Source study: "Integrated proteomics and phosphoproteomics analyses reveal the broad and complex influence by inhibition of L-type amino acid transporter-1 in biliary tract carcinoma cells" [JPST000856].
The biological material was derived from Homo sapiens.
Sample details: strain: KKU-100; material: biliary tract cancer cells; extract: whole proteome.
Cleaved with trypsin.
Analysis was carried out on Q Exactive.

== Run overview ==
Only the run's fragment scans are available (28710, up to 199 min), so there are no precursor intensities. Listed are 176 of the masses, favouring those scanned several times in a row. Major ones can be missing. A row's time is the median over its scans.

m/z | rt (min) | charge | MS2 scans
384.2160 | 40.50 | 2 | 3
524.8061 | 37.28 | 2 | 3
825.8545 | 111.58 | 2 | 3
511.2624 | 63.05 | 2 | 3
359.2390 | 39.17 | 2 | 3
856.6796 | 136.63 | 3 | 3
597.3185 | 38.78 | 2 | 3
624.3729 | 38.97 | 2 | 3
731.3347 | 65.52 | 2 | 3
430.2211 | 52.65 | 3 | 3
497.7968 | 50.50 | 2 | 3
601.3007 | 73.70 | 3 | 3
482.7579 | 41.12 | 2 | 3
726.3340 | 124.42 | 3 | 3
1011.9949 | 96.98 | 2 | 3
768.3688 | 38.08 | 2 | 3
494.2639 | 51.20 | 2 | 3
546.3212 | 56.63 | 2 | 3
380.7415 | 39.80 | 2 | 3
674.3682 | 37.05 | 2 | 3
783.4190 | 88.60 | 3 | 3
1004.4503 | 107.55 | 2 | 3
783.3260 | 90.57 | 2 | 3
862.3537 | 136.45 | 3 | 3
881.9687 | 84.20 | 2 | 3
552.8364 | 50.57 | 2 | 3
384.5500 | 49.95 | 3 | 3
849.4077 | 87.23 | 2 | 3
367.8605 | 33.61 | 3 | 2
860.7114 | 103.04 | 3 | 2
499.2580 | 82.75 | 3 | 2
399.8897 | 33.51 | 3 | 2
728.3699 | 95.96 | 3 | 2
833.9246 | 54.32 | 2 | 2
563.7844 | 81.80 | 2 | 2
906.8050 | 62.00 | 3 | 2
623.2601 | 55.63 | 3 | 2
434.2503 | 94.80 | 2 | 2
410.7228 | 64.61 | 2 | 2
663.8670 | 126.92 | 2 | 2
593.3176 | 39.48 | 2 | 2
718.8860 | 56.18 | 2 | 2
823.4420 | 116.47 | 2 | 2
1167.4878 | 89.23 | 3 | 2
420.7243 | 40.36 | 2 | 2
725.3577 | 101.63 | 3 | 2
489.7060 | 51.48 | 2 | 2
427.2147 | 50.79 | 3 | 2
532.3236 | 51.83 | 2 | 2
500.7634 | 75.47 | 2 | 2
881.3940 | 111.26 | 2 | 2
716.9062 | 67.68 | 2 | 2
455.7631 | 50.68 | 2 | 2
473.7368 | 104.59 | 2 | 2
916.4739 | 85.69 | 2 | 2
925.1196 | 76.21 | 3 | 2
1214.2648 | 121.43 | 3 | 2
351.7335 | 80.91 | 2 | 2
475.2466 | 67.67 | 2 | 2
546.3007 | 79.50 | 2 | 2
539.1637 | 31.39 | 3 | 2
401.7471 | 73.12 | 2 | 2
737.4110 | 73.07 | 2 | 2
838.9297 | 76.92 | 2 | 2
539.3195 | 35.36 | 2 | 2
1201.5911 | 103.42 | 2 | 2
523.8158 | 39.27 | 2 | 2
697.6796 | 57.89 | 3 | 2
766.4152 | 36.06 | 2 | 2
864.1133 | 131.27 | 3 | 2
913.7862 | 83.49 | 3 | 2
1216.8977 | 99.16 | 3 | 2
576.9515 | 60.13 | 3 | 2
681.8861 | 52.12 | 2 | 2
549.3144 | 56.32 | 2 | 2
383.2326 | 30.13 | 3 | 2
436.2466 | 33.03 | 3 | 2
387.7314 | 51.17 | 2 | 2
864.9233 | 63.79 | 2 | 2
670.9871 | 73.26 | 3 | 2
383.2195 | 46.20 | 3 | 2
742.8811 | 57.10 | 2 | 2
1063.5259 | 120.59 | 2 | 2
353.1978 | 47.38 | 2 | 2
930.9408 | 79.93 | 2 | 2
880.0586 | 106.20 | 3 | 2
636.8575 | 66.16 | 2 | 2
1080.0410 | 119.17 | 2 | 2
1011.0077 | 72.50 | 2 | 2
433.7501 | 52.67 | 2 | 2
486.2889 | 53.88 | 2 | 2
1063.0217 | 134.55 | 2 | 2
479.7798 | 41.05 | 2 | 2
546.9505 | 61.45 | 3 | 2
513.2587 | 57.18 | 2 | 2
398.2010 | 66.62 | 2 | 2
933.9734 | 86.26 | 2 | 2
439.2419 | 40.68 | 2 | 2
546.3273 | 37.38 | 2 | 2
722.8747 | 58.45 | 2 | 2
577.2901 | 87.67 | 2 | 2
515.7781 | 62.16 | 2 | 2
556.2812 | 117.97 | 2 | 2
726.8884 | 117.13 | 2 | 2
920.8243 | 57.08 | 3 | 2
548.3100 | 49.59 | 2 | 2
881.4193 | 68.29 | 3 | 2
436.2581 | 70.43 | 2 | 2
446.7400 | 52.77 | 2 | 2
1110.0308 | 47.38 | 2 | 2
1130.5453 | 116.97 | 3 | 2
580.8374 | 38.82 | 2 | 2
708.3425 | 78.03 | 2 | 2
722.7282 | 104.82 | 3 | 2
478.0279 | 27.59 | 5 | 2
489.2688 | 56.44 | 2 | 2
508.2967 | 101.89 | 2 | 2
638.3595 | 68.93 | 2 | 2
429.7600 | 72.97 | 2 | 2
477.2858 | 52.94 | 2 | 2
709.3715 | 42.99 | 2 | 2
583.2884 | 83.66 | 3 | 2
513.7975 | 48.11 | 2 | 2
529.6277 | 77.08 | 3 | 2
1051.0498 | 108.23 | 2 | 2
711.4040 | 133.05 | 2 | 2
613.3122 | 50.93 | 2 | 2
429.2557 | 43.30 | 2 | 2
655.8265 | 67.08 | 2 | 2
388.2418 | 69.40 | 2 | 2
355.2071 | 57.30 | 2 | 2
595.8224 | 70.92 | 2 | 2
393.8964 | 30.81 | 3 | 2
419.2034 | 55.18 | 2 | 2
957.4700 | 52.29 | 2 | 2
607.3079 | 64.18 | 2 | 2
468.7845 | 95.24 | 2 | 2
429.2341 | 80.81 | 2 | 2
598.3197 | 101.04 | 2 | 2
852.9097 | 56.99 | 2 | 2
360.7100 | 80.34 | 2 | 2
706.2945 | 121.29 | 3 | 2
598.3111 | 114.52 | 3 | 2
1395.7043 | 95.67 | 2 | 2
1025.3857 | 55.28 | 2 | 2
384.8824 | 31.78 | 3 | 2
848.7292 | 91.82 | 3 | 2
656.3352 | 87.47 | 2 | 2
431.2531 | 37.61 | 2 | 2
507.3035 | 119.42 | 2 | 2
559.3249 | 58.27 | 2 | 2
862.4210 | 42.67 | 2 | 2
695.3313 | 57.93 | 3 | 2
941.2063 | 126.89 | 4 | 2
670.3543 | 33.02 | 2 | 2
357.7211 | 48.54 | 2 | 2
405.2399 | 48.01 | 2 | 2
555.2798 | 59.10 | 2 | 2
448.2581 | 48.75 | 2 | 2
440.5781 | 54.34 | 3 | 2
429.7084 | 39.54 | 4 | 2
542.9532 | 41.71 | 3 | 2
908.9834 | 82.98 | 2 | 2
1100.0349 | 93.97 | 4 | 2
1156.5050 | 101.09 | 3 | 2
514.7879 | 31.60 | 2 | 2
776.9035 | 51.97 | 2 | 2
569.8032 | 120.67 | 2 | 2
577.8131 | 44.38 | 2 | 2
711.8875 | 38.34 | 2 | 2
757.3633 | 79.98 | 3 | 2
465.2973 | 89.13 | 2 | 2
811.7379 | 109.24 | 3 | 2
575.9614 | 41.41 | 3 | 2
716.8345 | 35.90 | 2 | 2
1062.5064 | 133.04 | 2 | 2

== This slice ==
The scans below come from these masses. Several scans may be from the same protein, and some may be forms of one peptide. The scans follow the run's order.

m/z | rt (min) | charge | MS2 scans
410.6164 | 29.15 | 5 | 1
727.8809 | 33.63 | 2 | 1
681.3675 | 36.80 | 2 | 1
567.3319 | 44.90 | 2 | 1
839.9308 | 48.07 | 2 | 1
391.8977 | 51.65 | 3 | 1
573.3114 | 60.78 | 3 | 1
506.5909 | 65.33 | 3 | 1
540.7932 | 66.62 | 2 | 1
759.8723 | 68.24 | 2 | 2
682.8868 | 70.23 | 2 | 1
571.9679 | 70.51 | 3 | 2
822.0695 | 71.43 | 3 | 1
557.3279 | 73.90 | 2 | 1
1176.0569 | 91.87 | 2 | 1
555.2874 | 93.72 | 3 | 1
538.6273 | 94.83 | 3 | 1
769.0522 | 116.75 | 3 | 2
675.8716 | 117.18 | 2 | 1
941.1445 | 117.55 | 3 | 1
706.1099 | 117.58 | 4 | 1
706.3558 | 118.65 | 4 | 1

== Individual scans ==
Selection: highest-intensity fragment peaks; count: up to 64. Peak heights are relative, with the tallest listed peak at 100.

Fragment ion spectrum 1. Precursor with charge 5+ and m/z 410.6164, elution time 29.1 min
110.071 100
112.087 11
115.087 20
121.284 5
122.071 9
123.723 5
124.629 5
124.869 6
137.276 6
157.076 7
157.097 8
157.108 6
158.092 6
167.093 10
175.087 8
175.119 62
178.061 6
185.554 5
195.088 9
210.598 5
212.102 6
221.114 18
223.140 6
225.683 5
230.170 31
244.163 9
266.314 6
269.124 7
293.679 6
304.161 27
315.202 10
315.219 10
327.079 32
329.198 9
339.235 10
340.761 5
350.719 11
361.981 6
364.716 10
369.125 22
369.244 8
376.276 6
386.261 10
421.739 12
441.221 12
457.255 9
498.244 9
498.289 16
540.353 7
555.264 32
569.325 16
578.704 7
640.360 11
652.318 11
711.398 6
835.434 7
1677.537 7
Match: [TMT6plex]-REAAANTNRPSPGGHER
Assignment confidence: 99%
Protein: Nuclear protein 1 (NUPR1, O60356)
Labelled peaks: 110.07 imm H, 112.09 imm R-17, 157.11 y1-18, 158.09 y1-17, 167.09 GH-28 internal, 175.12 y1, 195.09 GH internal, 212.10 PGG internal, 221.11 y3^2+, 230.17 cleaved tag, 293.68 b3^2+, 304.16 y2, 329.20 b4^2+, 364.72 b5^2+, 421.74 b6^2+, 441.22 y3, 498.24 y4, 498.29 b2-17, 555.26 y5, 569.33 b3-17, 640.36 b4-17, 652.32 y6, 711.40 b5-17

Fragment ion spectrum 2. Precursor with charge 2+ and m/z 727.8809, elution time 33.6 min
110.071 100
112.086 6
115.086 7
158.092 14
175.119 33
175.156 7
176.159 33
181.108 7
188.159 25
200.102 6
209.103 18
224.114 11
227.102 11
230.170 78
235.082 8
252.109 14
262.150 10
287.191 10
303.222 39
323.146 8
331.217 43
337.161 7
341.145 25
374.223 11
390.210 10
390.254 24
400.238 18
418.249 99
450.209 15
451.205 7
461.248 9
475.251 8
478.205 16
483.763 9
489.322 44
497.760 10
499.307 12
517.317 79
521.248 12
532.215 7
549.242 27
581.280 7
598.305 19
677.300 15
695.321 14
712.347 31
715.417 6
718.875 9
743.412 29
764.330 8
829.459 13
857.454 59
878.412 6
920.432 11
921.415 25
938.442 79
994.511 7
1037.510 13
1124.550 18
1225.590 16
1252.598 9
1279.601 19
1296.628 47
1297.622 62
Match: [TMT6plex]-TSVPENHAQSR
Assignment confidence: 99%
Protein: Serine/arginine repetitive matrix protein 2 (SRRM2, Q9UQ35)
Labelled peaks: 110.07 imm H, 112.09 imm R-17, 158.09 y1-17, 175.12 y1, 181.11 HA-28 internal, 200.10 AQ internal, 209.10 HA internal, 224.11 NH-28 internal, 227.10 PE internal, 230.17 cleaved tag, 252.11 NH internal, 262.15 y2, 303.22 a1, 323.15 NHA internal, 331.22 b1, 337.16 HAQ internal, 341.15 PEN internal, 390.21 y3, 390.25 a2, 400.24 b2-18, 418.25 b2, 451.21 NHAQ internal, 461.25 y4, 478.21 PENH internal, 489.32 a3, 497.76 b7^2+, 499.31 b3-18, 517.32 b3, 549.24 PENHA internal, 581.28 y5-17, 598.31 y5, 677.30 PENHAQ internal, 695.32 y6-17, 712.35 y6, 715.42 a5, 718.88 precursor-18^2+, 743.41 b5, 829.46 a6, 857.45 b6, 920.43 y8-18, 921.42 y8-17, 938.44 y8, 994.51 b7, 1037.51 y9, 1124.55 y10

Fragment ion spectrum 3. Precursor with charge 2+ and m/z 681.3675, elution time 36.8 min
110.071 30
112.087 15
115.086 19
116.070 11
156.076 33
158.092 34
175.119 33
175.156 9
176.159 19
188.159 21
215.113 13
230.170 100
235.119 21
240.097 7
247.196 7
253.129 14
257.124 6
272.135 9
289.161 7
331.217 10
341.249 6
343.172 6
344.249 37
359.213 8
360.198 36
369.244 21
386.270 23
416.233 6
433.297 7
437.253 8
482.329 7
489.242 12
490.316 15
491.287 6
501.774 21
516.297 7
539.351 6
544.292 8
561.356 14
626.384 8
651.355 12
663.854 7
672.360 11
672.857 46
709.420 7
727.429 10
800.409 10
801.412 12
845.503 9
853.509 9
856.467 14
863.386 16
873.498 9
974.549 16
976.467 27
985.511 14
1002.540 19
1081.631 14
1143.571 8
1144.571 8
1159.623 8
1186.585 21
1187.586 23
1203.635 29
Match: [TMT6plex]-RLGSTEEAGGR
Assignment confidence: 99%
Protein: Transmembrane protein 41A (TMEM41A, Q96HV5)
Labelled peaks: 112.09 imm R-17, 158.09 y1-17, 175.12 y1, 215.11 y2-17, 230.17 cleaved tag, 272.14 y3-17, 289.16 y3, 343.17 y4-17, 360.20 y4, 386.27 b1, 437.25 b6^2+, 482.33 b2-17, 489.24 y5, 501.77 b7^2+, 539.35 b3-17, 626.38 b4-17, 672.36 precursor-18^2+, 672.86 precursor-17^2+, 727.43 b5-17, 845.50 a6, 856.47 b6-17, 863.39 y9, 873.50 b6, 974.55 a7, 976.47 y10, 985.51 b7-17, 1002.54 b7

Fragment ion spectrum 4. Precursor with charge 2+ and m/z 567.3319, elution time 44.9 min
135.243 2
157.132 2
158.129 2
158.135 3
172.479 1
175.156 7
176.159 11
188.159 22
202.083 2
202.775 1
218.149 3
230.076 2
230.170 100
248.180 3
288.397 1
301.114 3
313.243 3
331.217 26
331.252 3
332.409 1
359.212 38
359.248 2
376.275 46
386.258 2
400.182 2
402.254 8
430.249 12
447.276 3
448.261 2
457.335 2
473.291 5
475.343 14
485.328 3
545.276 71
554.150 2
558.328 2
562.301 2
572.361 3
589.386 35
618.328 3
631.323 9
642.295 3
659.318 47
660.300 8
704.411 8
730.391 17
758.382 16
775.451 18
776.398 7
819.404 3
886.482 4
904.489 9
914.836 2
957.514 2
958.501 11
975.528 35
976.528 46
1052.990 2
Match: unknown

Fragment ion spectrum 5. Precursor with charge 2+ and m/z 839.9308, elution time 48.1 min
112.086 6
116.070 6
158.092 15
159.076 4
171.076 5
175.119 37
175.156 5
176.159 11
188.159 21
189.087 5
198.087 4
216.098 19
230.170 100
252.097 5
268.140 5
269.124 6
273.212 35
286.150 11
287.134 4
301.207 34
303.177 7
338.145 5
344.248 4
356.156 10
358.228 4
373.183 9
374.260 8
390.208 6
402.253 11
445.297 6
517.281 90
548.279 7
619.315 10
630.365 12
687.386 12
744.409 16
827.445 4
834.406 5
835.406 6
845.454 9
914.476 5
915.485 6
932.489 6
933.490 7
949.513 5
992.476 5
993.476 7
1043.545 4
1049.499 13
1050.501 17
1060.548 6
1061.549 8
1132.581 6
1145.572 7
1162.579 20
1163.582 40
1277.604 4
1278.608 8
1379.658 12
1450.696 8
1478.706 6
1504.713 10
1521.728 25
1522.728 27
Match: [TMT6plex]-ATDLGGTSQAGTSQR
Assignment confidence: 99%
Protein: Zinc finger CCCH-type antiviral protein 1 (ZC3HAV1, Q7Z2W4)
Labelled peaks: 112.09 imm R-17, 158.09 y1-17, 159.08 GT internal, 171.08 TS-18 internal, 175.12 y1, 189.09 TS internal, 198.09 SQ-18 internal, 216.10 SQ internal, 230.17 cleaved tag, 269.12 SQA-18 internal, 273.21 a1, 286.15 y2-17, 287.13 SQA internal, 301.21 b1, 303.18 y2, 373.18 y3-17, 374.26 a2, 390.21 y3, 402.25 b2, 517.28 b3, 548.28 y5, 619.32 y6, 630.37 b4, 687.39 b5, 744.41 b6, 827.45 b7-18, 834.41 y8, 845.45 b7, 914.48 b8-18, 932.49 b8, 933.49 b8 isotope, 992.48 y10, 1049.50 y11, 1050.50 y11 isotope, 1060.55 b9, 1162.58 y12, 1277.60 y13

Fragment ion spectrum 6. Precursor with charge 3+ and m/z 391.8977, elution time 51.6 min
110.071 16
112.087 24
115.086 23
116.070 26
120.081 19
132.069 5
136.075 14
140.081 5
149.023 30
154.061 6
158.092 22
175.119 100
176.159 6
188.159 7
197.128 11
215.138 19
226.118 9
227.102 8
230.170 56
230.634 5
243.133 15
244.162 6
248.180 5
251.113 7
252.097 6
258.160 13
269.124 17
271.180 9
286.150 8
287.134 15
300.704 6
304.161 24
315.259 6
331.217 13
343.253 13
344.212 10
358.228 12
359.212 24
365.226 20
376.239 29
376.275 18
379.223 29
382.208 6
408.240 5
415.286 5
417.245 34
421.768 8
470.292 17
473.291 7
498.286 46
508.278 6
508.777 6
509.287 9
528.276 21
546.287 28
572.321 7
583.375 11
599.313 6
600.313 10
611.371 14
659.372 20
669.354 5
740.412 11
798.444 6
Match: [TMT6plex]-ERLEIER
Assignment confidence: 75%
Next best: [TMT6plex]-ERLELER - 25%
Protein: SAFB-like transcription modulator (SLTM, Q9NWH9) (or a close relative)
Labelled peaks (best match): 112.09 imm R-17, 158.09 y1-17, 175.12 y1, 215.14 LE-28 internal, 230.17 cleaved tag, 243.13 LE internal, 258.16 b2^2+, 286.15 y2-18, 287.13 y2-17, 304.16 y2, 331.22 a1, 359.21 b1, 379.22 b4^2+, 408.24 y6^2+, 417.25 y3, 498.29 b2-17, 528.28 y4-18, 546.29 y4, 611.37 b3-17, 659.37 y5, 740.41 b4-17, 798.44 y6-17

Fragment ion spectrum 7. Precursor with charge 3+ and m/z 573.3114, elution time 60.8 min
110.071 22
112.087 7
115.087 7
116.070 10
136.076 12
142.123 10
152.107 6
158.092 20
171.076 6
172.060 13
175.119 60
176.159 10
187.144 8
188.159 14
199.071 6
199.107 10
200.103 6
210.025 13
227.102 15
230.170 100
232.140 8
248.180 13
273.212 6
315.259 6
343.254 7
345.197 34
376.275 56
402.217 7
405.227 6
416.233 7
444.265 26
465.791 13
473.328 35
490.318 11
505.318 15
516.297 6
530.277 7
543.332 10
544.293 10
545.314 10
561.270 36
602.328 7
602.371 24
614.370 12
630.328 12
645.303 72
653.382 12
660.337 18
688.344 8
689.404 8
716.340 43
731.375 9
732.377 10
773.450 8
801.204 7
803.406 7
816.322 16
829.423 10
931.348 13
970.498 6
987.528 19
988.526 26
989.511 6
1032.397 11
Match: [TMT6plex]-DGQDAIAQSPEK[TMT6plex] isolated at M+1
Assignment confidence: 99%
Protein: SAFB-like transcription modulator (SLTM, Q9NWH9)
Labelled peaks: 230.17 cleaved tag, 345.20 b1, 376.28 y1, 402.22 b2, 505.32 y2, 530.28 b3, 602.37 y3, 645.30 b4, 688.34 a5, 689.40 y4, 716.34 b5, 829.42 b6

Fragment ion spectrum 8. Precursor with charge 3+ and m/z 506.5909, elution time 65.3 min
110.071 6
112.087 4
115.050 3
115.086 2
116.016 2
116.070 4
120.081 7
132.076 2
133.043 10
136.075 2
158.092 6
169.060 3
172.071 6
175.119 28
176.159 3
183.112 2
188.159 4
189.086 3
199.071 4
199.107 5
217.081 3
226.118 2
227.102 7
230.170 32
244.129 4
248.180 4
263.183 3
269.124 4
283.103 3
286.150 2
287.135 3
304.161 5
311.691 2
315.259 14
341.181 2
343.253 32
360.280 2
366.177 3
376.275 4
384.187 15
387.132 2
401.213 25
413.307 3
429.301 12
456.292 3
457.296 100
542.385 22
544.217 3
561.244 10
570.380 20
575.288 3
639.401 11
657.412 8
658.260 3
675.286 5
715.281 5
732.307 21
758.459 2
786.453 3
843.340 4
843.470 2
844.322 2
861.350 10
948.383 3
Match: [TMT6plex]-INISEGNC[Carbamidomethyl]PER
Assignment confidence: 99%
Protein: Poly(rC)-binding protein 1 (PCBP1, Q15365) (or a close relative)
Labelled peaks: 112.09 imm R-17, 133.04 imm C(cam), 158.09 y1-17, 172.07 GN internal, 175.12 y1, 189.09 SE-28 internal, 199.07 SE-18 internal, 199.11 PE-28 internal, 217.08 SE internal, 227.10 PE internal, 230.17 cleaved tag, 286.15 y2-18, 287.14 y2-17, 304.16 y2, 315.26 a1, 343.25 b1, 384.19 y3-17, 387.13 C[Carbamidomethyl]PE internal, 401.21 y3, 429.30 a2, 457.30 b2, 542.39 a3, 544.22 y4-17, 561.24 y4, 570.38 b3, 639.40 b4-18, 657.41 b4, 658.26 y5-17, 675.29 y5, 715.28 y6-17, 732.31 y6, 758.46 a5, 786.45 b5, 843.34 y7-18, 843.47 b6, 844.32 y7-17, 861.35 y7, 948.38 y8

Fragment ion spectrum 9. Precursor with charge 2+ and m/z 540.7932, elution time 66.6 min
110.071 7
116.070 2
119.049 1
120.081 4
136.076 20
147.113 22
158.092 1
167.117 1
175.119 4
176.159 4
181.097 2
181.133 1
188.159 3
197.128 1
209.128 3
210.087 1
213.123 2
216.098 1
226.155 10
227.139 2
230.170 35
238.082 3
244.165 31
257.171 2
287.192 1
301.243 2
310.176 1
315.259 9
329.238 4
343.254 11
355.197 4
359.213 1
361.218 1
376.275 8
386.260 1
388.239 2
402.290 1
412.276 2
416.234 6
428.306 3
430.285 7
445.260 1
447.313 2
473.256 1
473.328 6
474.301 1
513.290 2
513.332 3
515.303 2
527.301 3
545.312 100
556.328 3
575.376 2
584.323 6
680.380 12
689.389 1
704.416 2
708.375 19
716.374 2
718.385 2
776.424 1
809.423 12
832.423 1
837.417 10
Match: no peptide assigned

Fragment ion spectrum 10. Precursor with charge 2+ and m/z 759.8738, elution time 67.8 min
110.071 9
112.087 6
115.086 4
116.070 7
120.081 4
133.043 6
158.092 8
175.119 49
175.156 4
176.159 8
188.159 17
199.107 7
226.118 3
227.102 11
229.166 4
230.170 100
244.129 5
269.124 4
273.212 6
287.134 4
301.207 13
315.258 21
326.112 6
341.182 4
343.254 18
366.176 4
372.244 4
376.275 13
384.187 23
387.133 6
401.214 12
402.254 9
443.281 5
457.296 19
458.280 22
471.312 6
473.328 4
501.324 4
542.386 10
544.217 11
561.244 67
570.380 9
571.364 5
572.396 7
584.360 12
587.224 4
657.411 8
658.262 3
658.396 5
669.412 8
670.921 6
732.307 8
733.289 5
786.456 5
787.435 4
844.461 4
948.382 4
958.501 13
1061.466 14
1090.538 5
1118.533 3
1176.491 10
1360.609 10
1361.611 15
Compared with scan 8, this peptide measures about 0.98 Da heavier. Recurring here: that scan's b1, y1, y3, y4, y6 and y8. Moved by the same mass: that scan's b2 to 458.28, b3 to 571.36, b4 to 658.40, b5 to 787.44, b6 to 844.46.
Match: [TMT6plex]-IN[Deamidated]ISEGNC[Carbamidomethyl]PER
Assignment confidence: 99%
Protein: Poly(rC)-binding protein 1 (PCBP1, Q15365) (or a close relative)
Labelled peaks: 112.09 imm R-17, 133.04 imm C(cam), 158.09 y1-17, 175.12 y1, 199.11 PE-28 internal, 227.10 PE internal, 230.17 cleaved tag, 287.13 y2-17, 315.26 a1, 343.25 b1, 384.19 y3-17, 387.13 C[Carbamidomethyl]PE internal, 401.21 y3, 458.28 b2, 544.22 y4-17, 561.24 y4, 571.36 b3, 658.26 y5-17, 658.40 b4, 732.31 y6, 787.44 b5, 844.46 b6, 948.38 y8, 958.50 b7, 1061.47 y9, 1090.54 a8, 1118.53 b8, 1176.49 y10

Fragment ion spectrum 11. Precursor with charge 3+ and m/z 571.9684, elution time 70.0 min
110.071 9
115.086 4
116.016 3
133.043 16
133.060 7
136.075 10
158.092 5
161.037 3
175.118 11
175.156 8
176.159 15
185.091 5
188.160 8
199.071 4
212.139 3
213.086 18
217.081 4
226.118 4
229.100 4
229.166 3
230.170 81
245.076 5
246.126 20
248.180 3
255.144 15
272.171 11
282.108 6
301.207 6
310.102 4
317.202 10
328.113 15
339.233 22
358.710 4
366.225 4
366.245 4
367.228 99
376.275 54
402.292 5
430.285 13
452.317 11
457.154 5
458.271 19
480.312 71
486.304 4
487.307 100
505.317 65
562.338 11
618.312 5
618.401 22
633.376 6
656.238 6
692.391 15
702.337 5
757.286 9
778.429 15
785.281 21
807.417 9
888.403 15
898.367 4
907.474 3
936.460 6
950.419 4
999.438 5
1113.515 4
Match: unassigned

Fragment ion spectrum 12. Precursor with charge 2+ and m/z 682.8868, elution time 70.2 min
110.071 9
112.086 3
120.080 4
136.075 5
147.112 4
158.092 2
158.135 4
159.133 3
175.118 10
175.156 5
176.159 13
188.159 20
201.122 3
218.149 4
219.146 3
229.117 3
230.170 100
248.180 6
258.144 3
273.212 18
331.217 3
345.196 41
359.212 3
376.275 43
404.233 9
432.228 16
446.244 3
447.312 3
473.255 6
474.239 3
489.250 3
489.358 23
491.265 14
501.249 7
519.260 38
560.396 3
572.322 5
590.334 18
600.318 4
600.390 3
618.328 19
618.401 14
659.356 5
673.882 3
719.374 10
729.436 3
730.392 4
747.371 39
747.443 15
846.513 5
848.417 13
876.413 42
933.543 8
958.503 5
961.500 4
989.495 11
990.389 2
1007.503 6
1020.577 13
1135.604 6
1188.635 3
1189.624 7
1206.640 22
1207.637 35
Match: [TMT6plex]-DSSVEELK[TMT6plex]
Assignment confidence: 99%
Protein: RNA polymerase II-associated protein 3 (RPAP3, Q9H6T3)
Labelled peaks: 201.12 VE-28 internal, 229.12 VE internal, 230.17 cleaved tag, 345.20 b1, 376.28 y1, 404.23 a2, 432.23 b2, 489.36 y2, 491.27 a3, 501.25 b3-18, 519.26 b3, 590.33 a4, 600.32 b4-18, 600.39 y3-18, 618.33 b4, 618.40 y3, 673.88 precursor-18^2+, 719.37 a5, 729.44 y4-18, 747.37 b5, 747.44 y4, 846.51 y5, 848.42 a6, 876.41 b6, 933.54 y6, 961.50 a7, 989.50 b7, 1020.58 y7

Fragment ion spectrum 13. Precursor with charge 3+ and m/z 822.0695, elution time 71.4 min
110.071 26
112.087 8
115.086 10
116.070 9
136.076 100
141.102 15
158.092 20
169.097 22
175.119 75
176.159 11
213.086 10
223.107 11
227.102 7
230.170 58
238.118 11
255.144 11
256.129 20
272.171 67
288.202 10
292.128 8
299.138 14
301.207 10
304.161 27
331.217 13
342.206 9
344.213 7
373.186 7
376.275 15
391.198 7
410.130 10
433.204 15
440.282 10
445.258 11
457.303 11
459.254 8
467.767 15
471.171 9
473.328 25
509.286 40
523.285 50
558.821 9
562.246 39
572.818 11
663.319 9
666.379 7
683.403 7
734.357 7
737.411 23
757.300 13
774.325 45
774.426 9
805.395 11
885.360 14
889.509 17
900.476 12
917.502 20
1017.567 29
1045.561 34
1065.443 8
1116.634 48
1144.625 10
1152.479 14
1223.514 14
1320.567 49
Match: [TMT6plex]-ARPEAYQVPASYQPDEEER
Assignment confidence: 99%
Protein: RanBP-type and C3HC4-type zinc finger-containing protein 1 (RBCK1, Q9BYM8)
Labelled peaks: 112.09 imm R-17, 136.08 imm Y, 141.10 PA-28 internal, 158.09 y1-17, 169.10 PA internal, 175.12 y1, 213.09 PD internal, 227.10 PE internal, 230.17 cleaved tag, 238.12 PAS-18 internal, 256.13 PAS internal, 292.13 YQ internal, 301.21 b1, 304.16 y2, 342.21 b4^2+, 391.20 YQV internal, 433.20 y3, 440.28 b2-17, 457.30 b2, 459.25 b6^2+, 471.17 PDEE internal, 523.29 b7^2+, 562.25 y4, 572.82 b8^2+, 666.38 b4-17, 683.40 b4, 737.41 b5-17, 757.30 y6-17, 774.33 y6, 885.36 y7-17, 889.51 a6, 900.48 b6-17, 917.50 b6, 1017.57 a7, 1045.56 b7, 1065.44 y8, 1116.63 a8, 1144.63 b8, 1152.48 y9, 1223.51 y10, 1320.57 y11

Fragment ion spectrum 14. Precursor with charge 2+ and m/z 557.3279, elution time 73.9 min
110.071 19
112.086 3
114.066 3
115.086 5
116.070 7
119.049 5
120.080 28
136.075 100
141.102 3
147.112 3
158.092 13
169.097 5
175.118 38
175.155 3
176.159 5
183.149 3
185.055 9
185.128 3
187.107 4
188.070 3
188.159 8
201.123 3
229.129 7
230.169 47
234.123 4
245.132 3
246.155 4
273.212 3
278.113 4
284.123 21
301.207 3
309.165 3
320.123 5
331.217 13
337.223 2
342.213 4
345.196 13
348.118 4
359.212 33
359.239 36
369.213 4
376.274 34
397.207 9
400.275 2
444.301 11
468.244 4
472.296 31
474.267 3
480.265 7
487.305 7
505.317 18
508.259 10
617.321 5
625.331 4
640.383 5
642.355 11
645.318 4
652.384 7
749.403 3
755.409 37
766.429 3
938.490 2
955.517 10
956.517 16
Match: [TMT6plex]-ELPADLAR
Assignment confidence: 99%
Protein: Leucine-rich repeat-containing protein 47 (LRRC47, Q8N1G4)
Labelled peaks: 112.09 imm R-17, 158.09 y1-17, 175.12 y1, 229.13 y2-17, 230.17 cleaved tag, 246.16 y2, 284.12 PAD internal, 331.22 a1, 342.21 y3-17, 359.21 b1, 359.24 y3, 397.21 LPAD internal, 444.30 a2, 468.24 PADLA internal, 472.30 b2, 474.27 y4, 625.33 y6-17, 640.38 b4, 642.36 y6, 755.41 b5

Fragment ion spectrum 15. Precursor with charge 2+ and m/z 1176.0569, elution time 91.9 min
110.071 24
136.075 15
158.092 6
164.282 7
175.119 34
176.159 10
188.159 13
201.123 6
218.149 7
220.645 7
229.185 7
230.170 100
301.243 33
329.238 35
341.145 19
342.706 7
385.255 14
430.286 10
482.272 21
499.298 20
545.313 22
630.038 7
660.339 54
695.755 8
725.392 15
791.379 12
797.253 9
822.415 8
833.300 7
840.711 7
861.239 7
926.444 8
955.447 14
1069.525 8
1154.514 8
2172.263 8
Match: [TMT6plex]-VTDDMYAEQTENPENPLR
Assignment confidence: 99%
Protein: Transcriptional regulator QRICH1 (QRICH1, Q2TAL8)
Labelled peaks: 136.08 imm Y, 158.09 y1-17, 175.12 y1, 230.17 cleaved tag, 301.24 a1, 329.24 b1, 341.15 ENP internal, 385.26 y3, 430.29 b2, 482.27 y4-17, 499.30 y4, 545.31 b3, 660.34 b4, 725.39 y6, 791.38 b5, 822.42 y7-17, 1069.53 y9, 1154.51 b8

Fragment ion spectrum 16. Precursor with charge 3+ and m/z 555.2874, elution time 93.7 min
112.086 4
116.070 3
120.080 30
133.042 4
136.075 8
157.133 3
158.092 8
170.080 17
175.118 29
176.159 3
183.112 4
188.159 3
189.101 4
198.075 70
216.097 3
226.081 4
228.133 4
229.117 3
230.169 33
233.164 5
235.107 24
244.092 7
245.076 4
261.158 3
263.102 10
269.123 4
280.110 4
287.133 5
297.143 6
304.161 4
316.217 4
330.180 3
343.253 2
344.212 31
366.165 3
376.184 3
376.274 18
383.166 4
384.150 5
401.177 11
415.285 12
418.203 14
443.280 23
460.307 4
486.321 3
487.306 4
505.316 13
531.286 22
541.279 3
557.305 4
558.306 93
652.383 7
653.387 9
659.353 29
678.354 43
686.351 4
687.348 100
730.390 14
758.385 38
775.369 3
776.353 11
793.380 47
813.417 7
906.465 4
Match: [TMT6plex]-NVDEAIN[Deamidated]FINER
Assignment confidence: 99%
Protein: Aldehyde dehydrogenase family 3 member A2 (ALDH3A2, P51648)
Labelled peaks: 112.09 imm R-17, 120.08 imm F, 158.09 y1-17, 175.12 y1, 216.10 NE-28 internal, 226.08 NE-18 internal, 228.13 IN internal, 229.12 IN[Deamidated] internal, 230.17 cleaved tag, 233.16 FI-28 internal, 235.11 N[Deamidated]F-28 internal, 244.09 NE internal, 245.08 DE internal, 261.16 FI internal, 263.10 N[Deamidated]F internal, 287.13 y2-17, 304.16 y2, 316.22 a1, 344.21 b1, 376.18 IN[Deamidated]F internal, 401.18 y3-17, 415.29 a2, 418.20 y3, 443.28 b2, 531.29 y4, 541.28 b3-17, 558.31 b3, 659.35 a4, 678.35 y5, 687.35 b4, 730.39 a5, 758.39 b5, 775.37 y6-18, 776.35 y6-17, 793.38 y6, 906.47 y7

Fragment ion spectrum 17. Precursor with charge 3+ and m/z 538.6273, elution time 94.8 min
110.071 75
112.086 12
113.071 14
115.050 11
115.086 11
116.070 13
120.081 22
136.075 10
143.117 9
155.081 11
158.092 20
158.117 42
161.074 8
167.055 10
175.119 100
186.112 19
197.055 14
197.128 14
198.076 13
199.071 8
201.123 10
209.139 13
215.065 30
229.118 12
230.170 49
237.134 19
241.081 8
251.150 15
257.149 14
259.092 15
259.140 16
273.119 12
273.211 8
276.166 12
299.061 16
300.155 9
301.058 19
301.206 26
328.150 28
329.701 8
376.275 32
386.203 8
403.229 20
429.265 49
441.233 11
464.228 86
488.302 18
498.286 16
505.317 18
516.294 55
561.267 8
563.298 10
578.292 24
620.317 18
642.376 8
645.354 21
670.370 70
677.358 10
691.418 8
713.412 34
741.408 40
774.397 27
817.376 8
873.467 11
Match: [TMT6plex]-AQSPGAVEEILDR
Assignment confidence: 99%
Protein: BET1-like protein (BET1L, Q9NYM9)
Labelled peaks: 112.09 imm R-17, 158.09 y1-17, 175.12 y1, 230.17 cleaved tag, 273.12 y2-17, 273.21 a1, 300.16 AVE internal, 301.21 b1, 386.20 y3-17, 403.23 y3, 429.27 b2, 488.30 a3, 498.29 b3-18, 516.29 b3, 642.38 a5, 645.35 y5, 670.37 b5, 713.41 a6, 741.41 b6, 774.40 y6, 873.47 y7

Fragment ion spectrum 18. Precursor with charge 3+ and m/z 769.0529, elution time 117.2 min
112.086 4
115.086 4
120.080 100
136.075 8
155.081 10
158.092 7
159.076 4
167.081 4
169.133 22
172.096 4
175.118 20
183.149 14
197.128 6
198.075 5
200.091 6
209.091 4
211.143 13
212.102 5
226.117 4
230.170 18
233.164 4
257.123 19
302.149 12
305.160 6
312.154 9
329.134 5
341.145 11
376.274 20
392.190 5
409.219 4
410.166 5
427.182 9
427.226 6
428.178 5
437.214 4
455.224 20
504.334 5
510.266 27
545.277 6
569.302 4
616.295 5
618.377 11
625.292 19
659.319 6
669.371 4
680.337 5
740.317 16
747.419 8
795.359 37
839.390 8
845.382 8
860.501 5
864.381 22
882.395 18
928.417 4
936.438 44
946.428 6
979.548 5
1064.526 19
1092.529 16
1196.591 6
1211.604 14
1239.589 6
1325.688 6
Match: no confident match

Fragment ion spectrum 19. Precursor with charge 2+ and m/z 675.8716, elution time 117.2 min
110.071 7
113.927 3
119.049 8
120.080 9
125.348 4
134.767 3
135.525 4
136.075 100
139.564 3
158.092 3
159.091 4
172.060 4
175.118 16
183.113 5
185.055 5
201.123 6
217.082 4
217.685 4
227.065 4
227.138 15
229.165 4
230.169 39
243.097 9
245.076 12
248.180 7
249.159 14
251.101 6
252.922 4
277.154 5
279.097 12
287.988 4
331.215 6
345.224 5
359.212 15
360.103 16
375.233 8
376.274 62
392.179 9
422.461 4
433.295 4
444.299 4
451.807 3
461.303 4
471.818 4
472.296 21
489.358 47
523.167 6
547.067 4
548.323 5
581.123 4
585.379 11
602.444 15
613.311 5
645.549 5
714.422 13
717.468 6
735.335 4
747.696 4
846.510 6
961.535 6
Match: [Acetyl]-ALYDEDLLK[TMT6plex]
Assignment confidence: 99%
Protein: Ankyrin repeat domain-containing protein 27 (ANKRD27, Q96NW4)
Labelled peaks: 136.08 imm Y, 217.08 DE-28 internal, 227.07 DE-18 internal, 227.14 b2, 230.17 cleaved tag, 245.08 DE internal, 249.16 LY-28 internal, 251.10 YD-28 internal, 277.15 LY internal, 279.10 YD internal, 360.10 DED internal, 376.27 y1, 392.18 LYD internal, 489.36 y2, 523.17 YDED internal, 602.44 y3, 717.47 y4, 846.51 y5, 961.54 y6

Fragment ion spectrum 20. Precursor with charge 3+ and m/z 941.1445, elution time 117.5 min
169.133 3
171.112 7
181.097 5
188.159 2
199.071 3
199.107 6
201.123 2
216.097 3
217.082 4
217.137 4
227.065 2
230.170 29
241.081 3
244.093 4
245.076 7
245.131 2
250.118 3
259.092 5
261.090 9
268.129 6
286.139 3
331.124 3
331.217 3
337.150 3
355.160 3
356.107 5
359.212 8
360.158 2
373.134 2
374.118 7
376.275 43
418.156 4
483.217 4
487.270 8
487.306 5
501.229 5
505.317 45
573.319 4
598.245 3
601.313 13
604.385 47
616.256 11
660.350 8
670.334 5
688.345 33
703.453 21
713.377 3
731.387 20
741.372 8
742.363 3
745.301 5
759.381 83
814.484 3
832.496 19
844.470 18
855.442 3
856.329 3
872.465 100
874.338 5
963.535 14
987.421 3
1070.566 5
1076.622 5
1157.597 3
Match: [TMT6plex]-EQNSALPTSSQDEELMEVVEK[TMT6plex]
Assignment confidence: 99%
Protein: Serine/arginine repetitive matrix protein 2 (SRRM2, Q9UQ35)
Labelled peaks: 171.11 PT-28 internal, 181.10 PT-18 internal, 199.11 PT internal, 216.10 SQ internal, 217.08 DE-28 internal, 217.14 LM-28 internal, 227.07 DE-18 internal, 230.17 cleaved tag, 241.08 EE-18 internal, 244.09 QD internal, 245.08 DE internal, 245.13 LM internal, 259.09 EE internal, 261.09 ME internal, 268.13 PTS-18 internal, 286.14 PTS internal, 331.12 SQD internal, 331.22 a1, 356.11 DEE-18 internal, 359.21 b1, 360.16 MEV internal, 373.13 QDE internal, 374.12 DEE internal, 376.28 y1, 418.16 SSQD internal, 487.27 b2, 487.31 y2-18, 501.23 PTSSQ internal, 505.32 y2, 573.32 a3, 601.31 b3, 604.39 y3, 616.26 PTSSQD internal, 660.35 a4, 670.33 b4-18, 688.35 b4, 703.45 y4, 731.39 a5, 741.37 b5-18, 759.38 b5, 814.48 y5-18, 832.50 y5, 844.47 a6, 855.44 b6-17, 872.47 b6, 963.54 y6, 1070.57 b8, 1076.62 y7, 1157.60 b9

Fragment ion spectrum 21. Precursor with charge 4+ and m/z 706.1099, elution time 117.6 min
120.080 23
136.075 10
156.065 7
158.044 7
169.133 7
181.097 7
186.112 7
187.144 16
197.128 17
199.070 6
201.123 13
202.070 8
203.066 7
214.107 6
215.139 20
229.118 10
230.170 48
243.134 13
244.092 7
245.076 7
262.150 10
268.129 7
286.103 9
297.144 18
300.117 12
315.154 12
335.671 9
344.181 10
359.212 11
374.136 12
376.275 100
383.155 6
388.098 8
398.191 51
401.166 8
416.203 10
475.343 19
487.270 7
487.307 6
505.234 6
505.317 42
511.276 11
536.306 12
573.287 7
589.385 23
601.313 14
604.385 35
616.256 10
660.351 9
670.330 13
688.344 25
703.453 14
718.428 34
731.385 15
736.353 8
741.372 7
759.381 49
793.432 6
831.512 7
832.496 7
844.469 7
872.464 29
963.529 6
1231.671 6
Same neutral mass as scan 20, in a different charge state and at about the same time. Shared peaks include that scan's b5, b6, y1, y2, y3, y4, y5 and y6.
Match: [TMT6plex]-EQNSALPTSSQDEELMEVVEK[TMT6plex]
Assignment confidence: 99%
Protein: Serine/arginine repetitive matrix protein 2 (SRRM2, Q9UQ35)
Labelled peaks: 230.17 cleaved tag, 359.21 b1, 376.28 y1, 487.27 b2, 487.31 y2-18, 505.32 y2, 601.31 b3, 604.39 y3, 616.26 PTSSQD internal, 660.35 a4, 670.33 b4-18, 688.34 b4, 703.45 y4, 731.39 a5, 741.37 b5-18, 759.38 b5, 832.50 y5, 844.47 a6, 872.46 b6, 963.53 y6

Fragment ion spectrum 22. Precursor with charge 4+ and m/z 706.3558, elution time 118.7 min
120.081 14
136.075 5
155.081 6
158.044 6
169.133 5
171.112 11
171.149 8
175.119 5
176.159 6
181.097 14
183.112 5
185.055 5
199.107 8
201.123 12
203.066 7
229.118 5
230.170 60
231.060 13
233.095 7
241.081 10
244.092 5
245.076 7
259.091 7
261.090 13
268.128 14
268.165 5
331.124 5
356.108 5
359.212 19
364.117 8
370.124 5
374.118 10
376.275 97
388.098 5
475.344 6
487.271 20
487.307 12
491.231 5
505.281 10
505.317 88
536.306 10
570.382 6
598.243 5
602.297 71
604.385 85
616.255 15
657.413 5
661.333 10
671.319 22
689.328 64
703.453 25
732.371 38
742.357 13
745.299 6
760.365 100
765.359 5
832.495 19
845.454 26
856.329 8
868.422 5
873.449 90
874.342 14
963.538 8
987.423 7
Against scan 20, this peptide measures about 0.98 Da heavier. Shared peaks include that scan's b1, b2, y1, y2, y3, y4, y5 and y6. Moved by the same mass: scan 20's b3 to 602.30, b4 to 689.33, b5 to 760.37, b6 to 873.45.
Match: [TMT6plex]-EQN[Deamidated]SALPTSSQDEELMEVVEK[TMT6plex]
Assignment confidence: 98%
Protein: Serine/arginine repetitive matrix protein 2 (SRRM2, Q9UQ35)
Labelled peaks: 171.11 PT-28 internal, 181.10 PT-18 internal, 185.06 N[Deamidated]S-18 internal, 199.11 PT internal, 201.12 EV-28 internal, 203.07 N[Deamidated]S internal, 229.12 EV internal, 230.17 cleaved tag, 233.10 ME-28 internal, 241.08 EE-18 internal, 244.09 QN[Deamidated] internal, 245.08 DE internal, 259.09 EE internal, 261.09 ME internal, 331.12 QN[Deamidated]S internal, 356.11 DEE-18 internal, 359.21 b1, 374.12 DEE internal, 376.28 y1, 487.27 b2, 487.31 y2-18, 505.32 y2, 602.30 b3, 604.39 y3, 616.26 PTSSQD internal, 661.33 a4, 671.32 b4-18, 689.33 b4, 703.45 y4, 732.37 a5, 742.36 b5-18, 760.37 b5, 832.50 y5, 845.45 a6, 873.45 b6, 963.54 y6

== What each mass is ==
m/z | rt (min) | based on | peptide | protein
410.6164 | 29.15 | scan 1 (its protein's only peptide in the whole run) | [TMT6plex]-REAAANTNRPSPGGHER | NUPR1 (rests on one peptide)
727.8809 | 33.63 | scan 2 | [TMT6plex]-TSVPENHAQSR | SRRM2
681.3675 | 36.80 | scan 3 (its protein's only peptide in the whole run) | [TMT6plex]-RLGSTEEAGGR | TMEM41A (rests on one peptide)
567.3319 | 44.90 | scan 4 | not assigned | -
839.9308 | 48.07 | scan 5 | [TMT6plex]-ATDLGGTSQAGTSQR | ZC3HAV1
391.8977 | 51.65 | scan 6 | [TMT6plex]-ERLEIER (I or L uncertain) | SLTM (or a close relative)
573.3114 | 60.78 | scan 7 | [TMT6plex]-DGQDAIAQSPEK[TMT6plex] isolated at M+1 | SLTM
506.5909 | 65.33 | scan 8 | [TMT6plex]-INISEGNC[Carbamidomethyl]PER | PCBP1 (or a close relative)
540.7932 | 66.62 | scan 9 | not assigned | -
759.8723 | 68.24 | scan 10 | [TMT6plex]-IN[Deamidated]ISEGNC[Carbamidomethyl]PER | PCBP1 (or a close relative)
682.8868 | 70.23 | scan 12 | [TMT6plex]-DSSVEELK[TMT6plex] | RPAP3
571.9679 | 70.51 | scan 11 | not assigned | -
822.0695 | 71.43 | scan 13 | [TMT6plex]-ARPEAYQVPASYQPDEEER | RBCK1
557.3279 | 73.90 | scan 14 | [TMT6plex]-ELPADLAR | LRRC47
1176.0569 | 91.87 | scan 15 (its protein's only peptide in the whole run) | [TMT6plex]-VTDDMYAEQTENPENPLR | QRICH1 (rests on one peptide)
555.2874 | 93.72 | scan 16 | [TMT6plex]-NVDEAIN[Deamidated]FINER | ALDH3A2
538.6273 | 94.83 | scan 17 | [TMT6plex]-AQSPGAVEEILDR | BET1L
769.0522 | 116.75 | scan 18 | not assigned | -
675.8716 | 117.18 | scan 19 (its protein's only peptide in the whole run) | [Acetyl]-ALYDEDLLK[TMT6plex] | ANKRD27 (rests on one peptide)
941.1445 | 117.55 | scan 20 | [TMT6plex]-EQNSALPTSSQDEELMEVVEK[TMT6plex] | SRRM2
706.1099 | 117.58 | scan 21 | [TMT6plex]-EQNSALPTSSQDEELMEVVEK[TMT6plex] | SRRM2
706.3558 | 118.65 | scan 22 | [TMT6plex]-EQN[Deamidated]SALPTSSQDEELMEVVEK[TMT6plex] | SRRM2

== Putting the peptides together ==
- Scans 2, 20, 21 and 22: 2 peptides of Serine/arginine repetitive matrix protein 2 (SRRM2, Q9UQ35). These scans cover residues 1224-1244 and 2170-2180 of its 2752 residues.
- Scans 6 and 7: 2 peptides of SAFB-like transcription modulator (SLTM, Q9NWH9). These scans cover residues 281-292 and 665-671 of its 1034 residues. 1 of the peptides could also come from a close relative.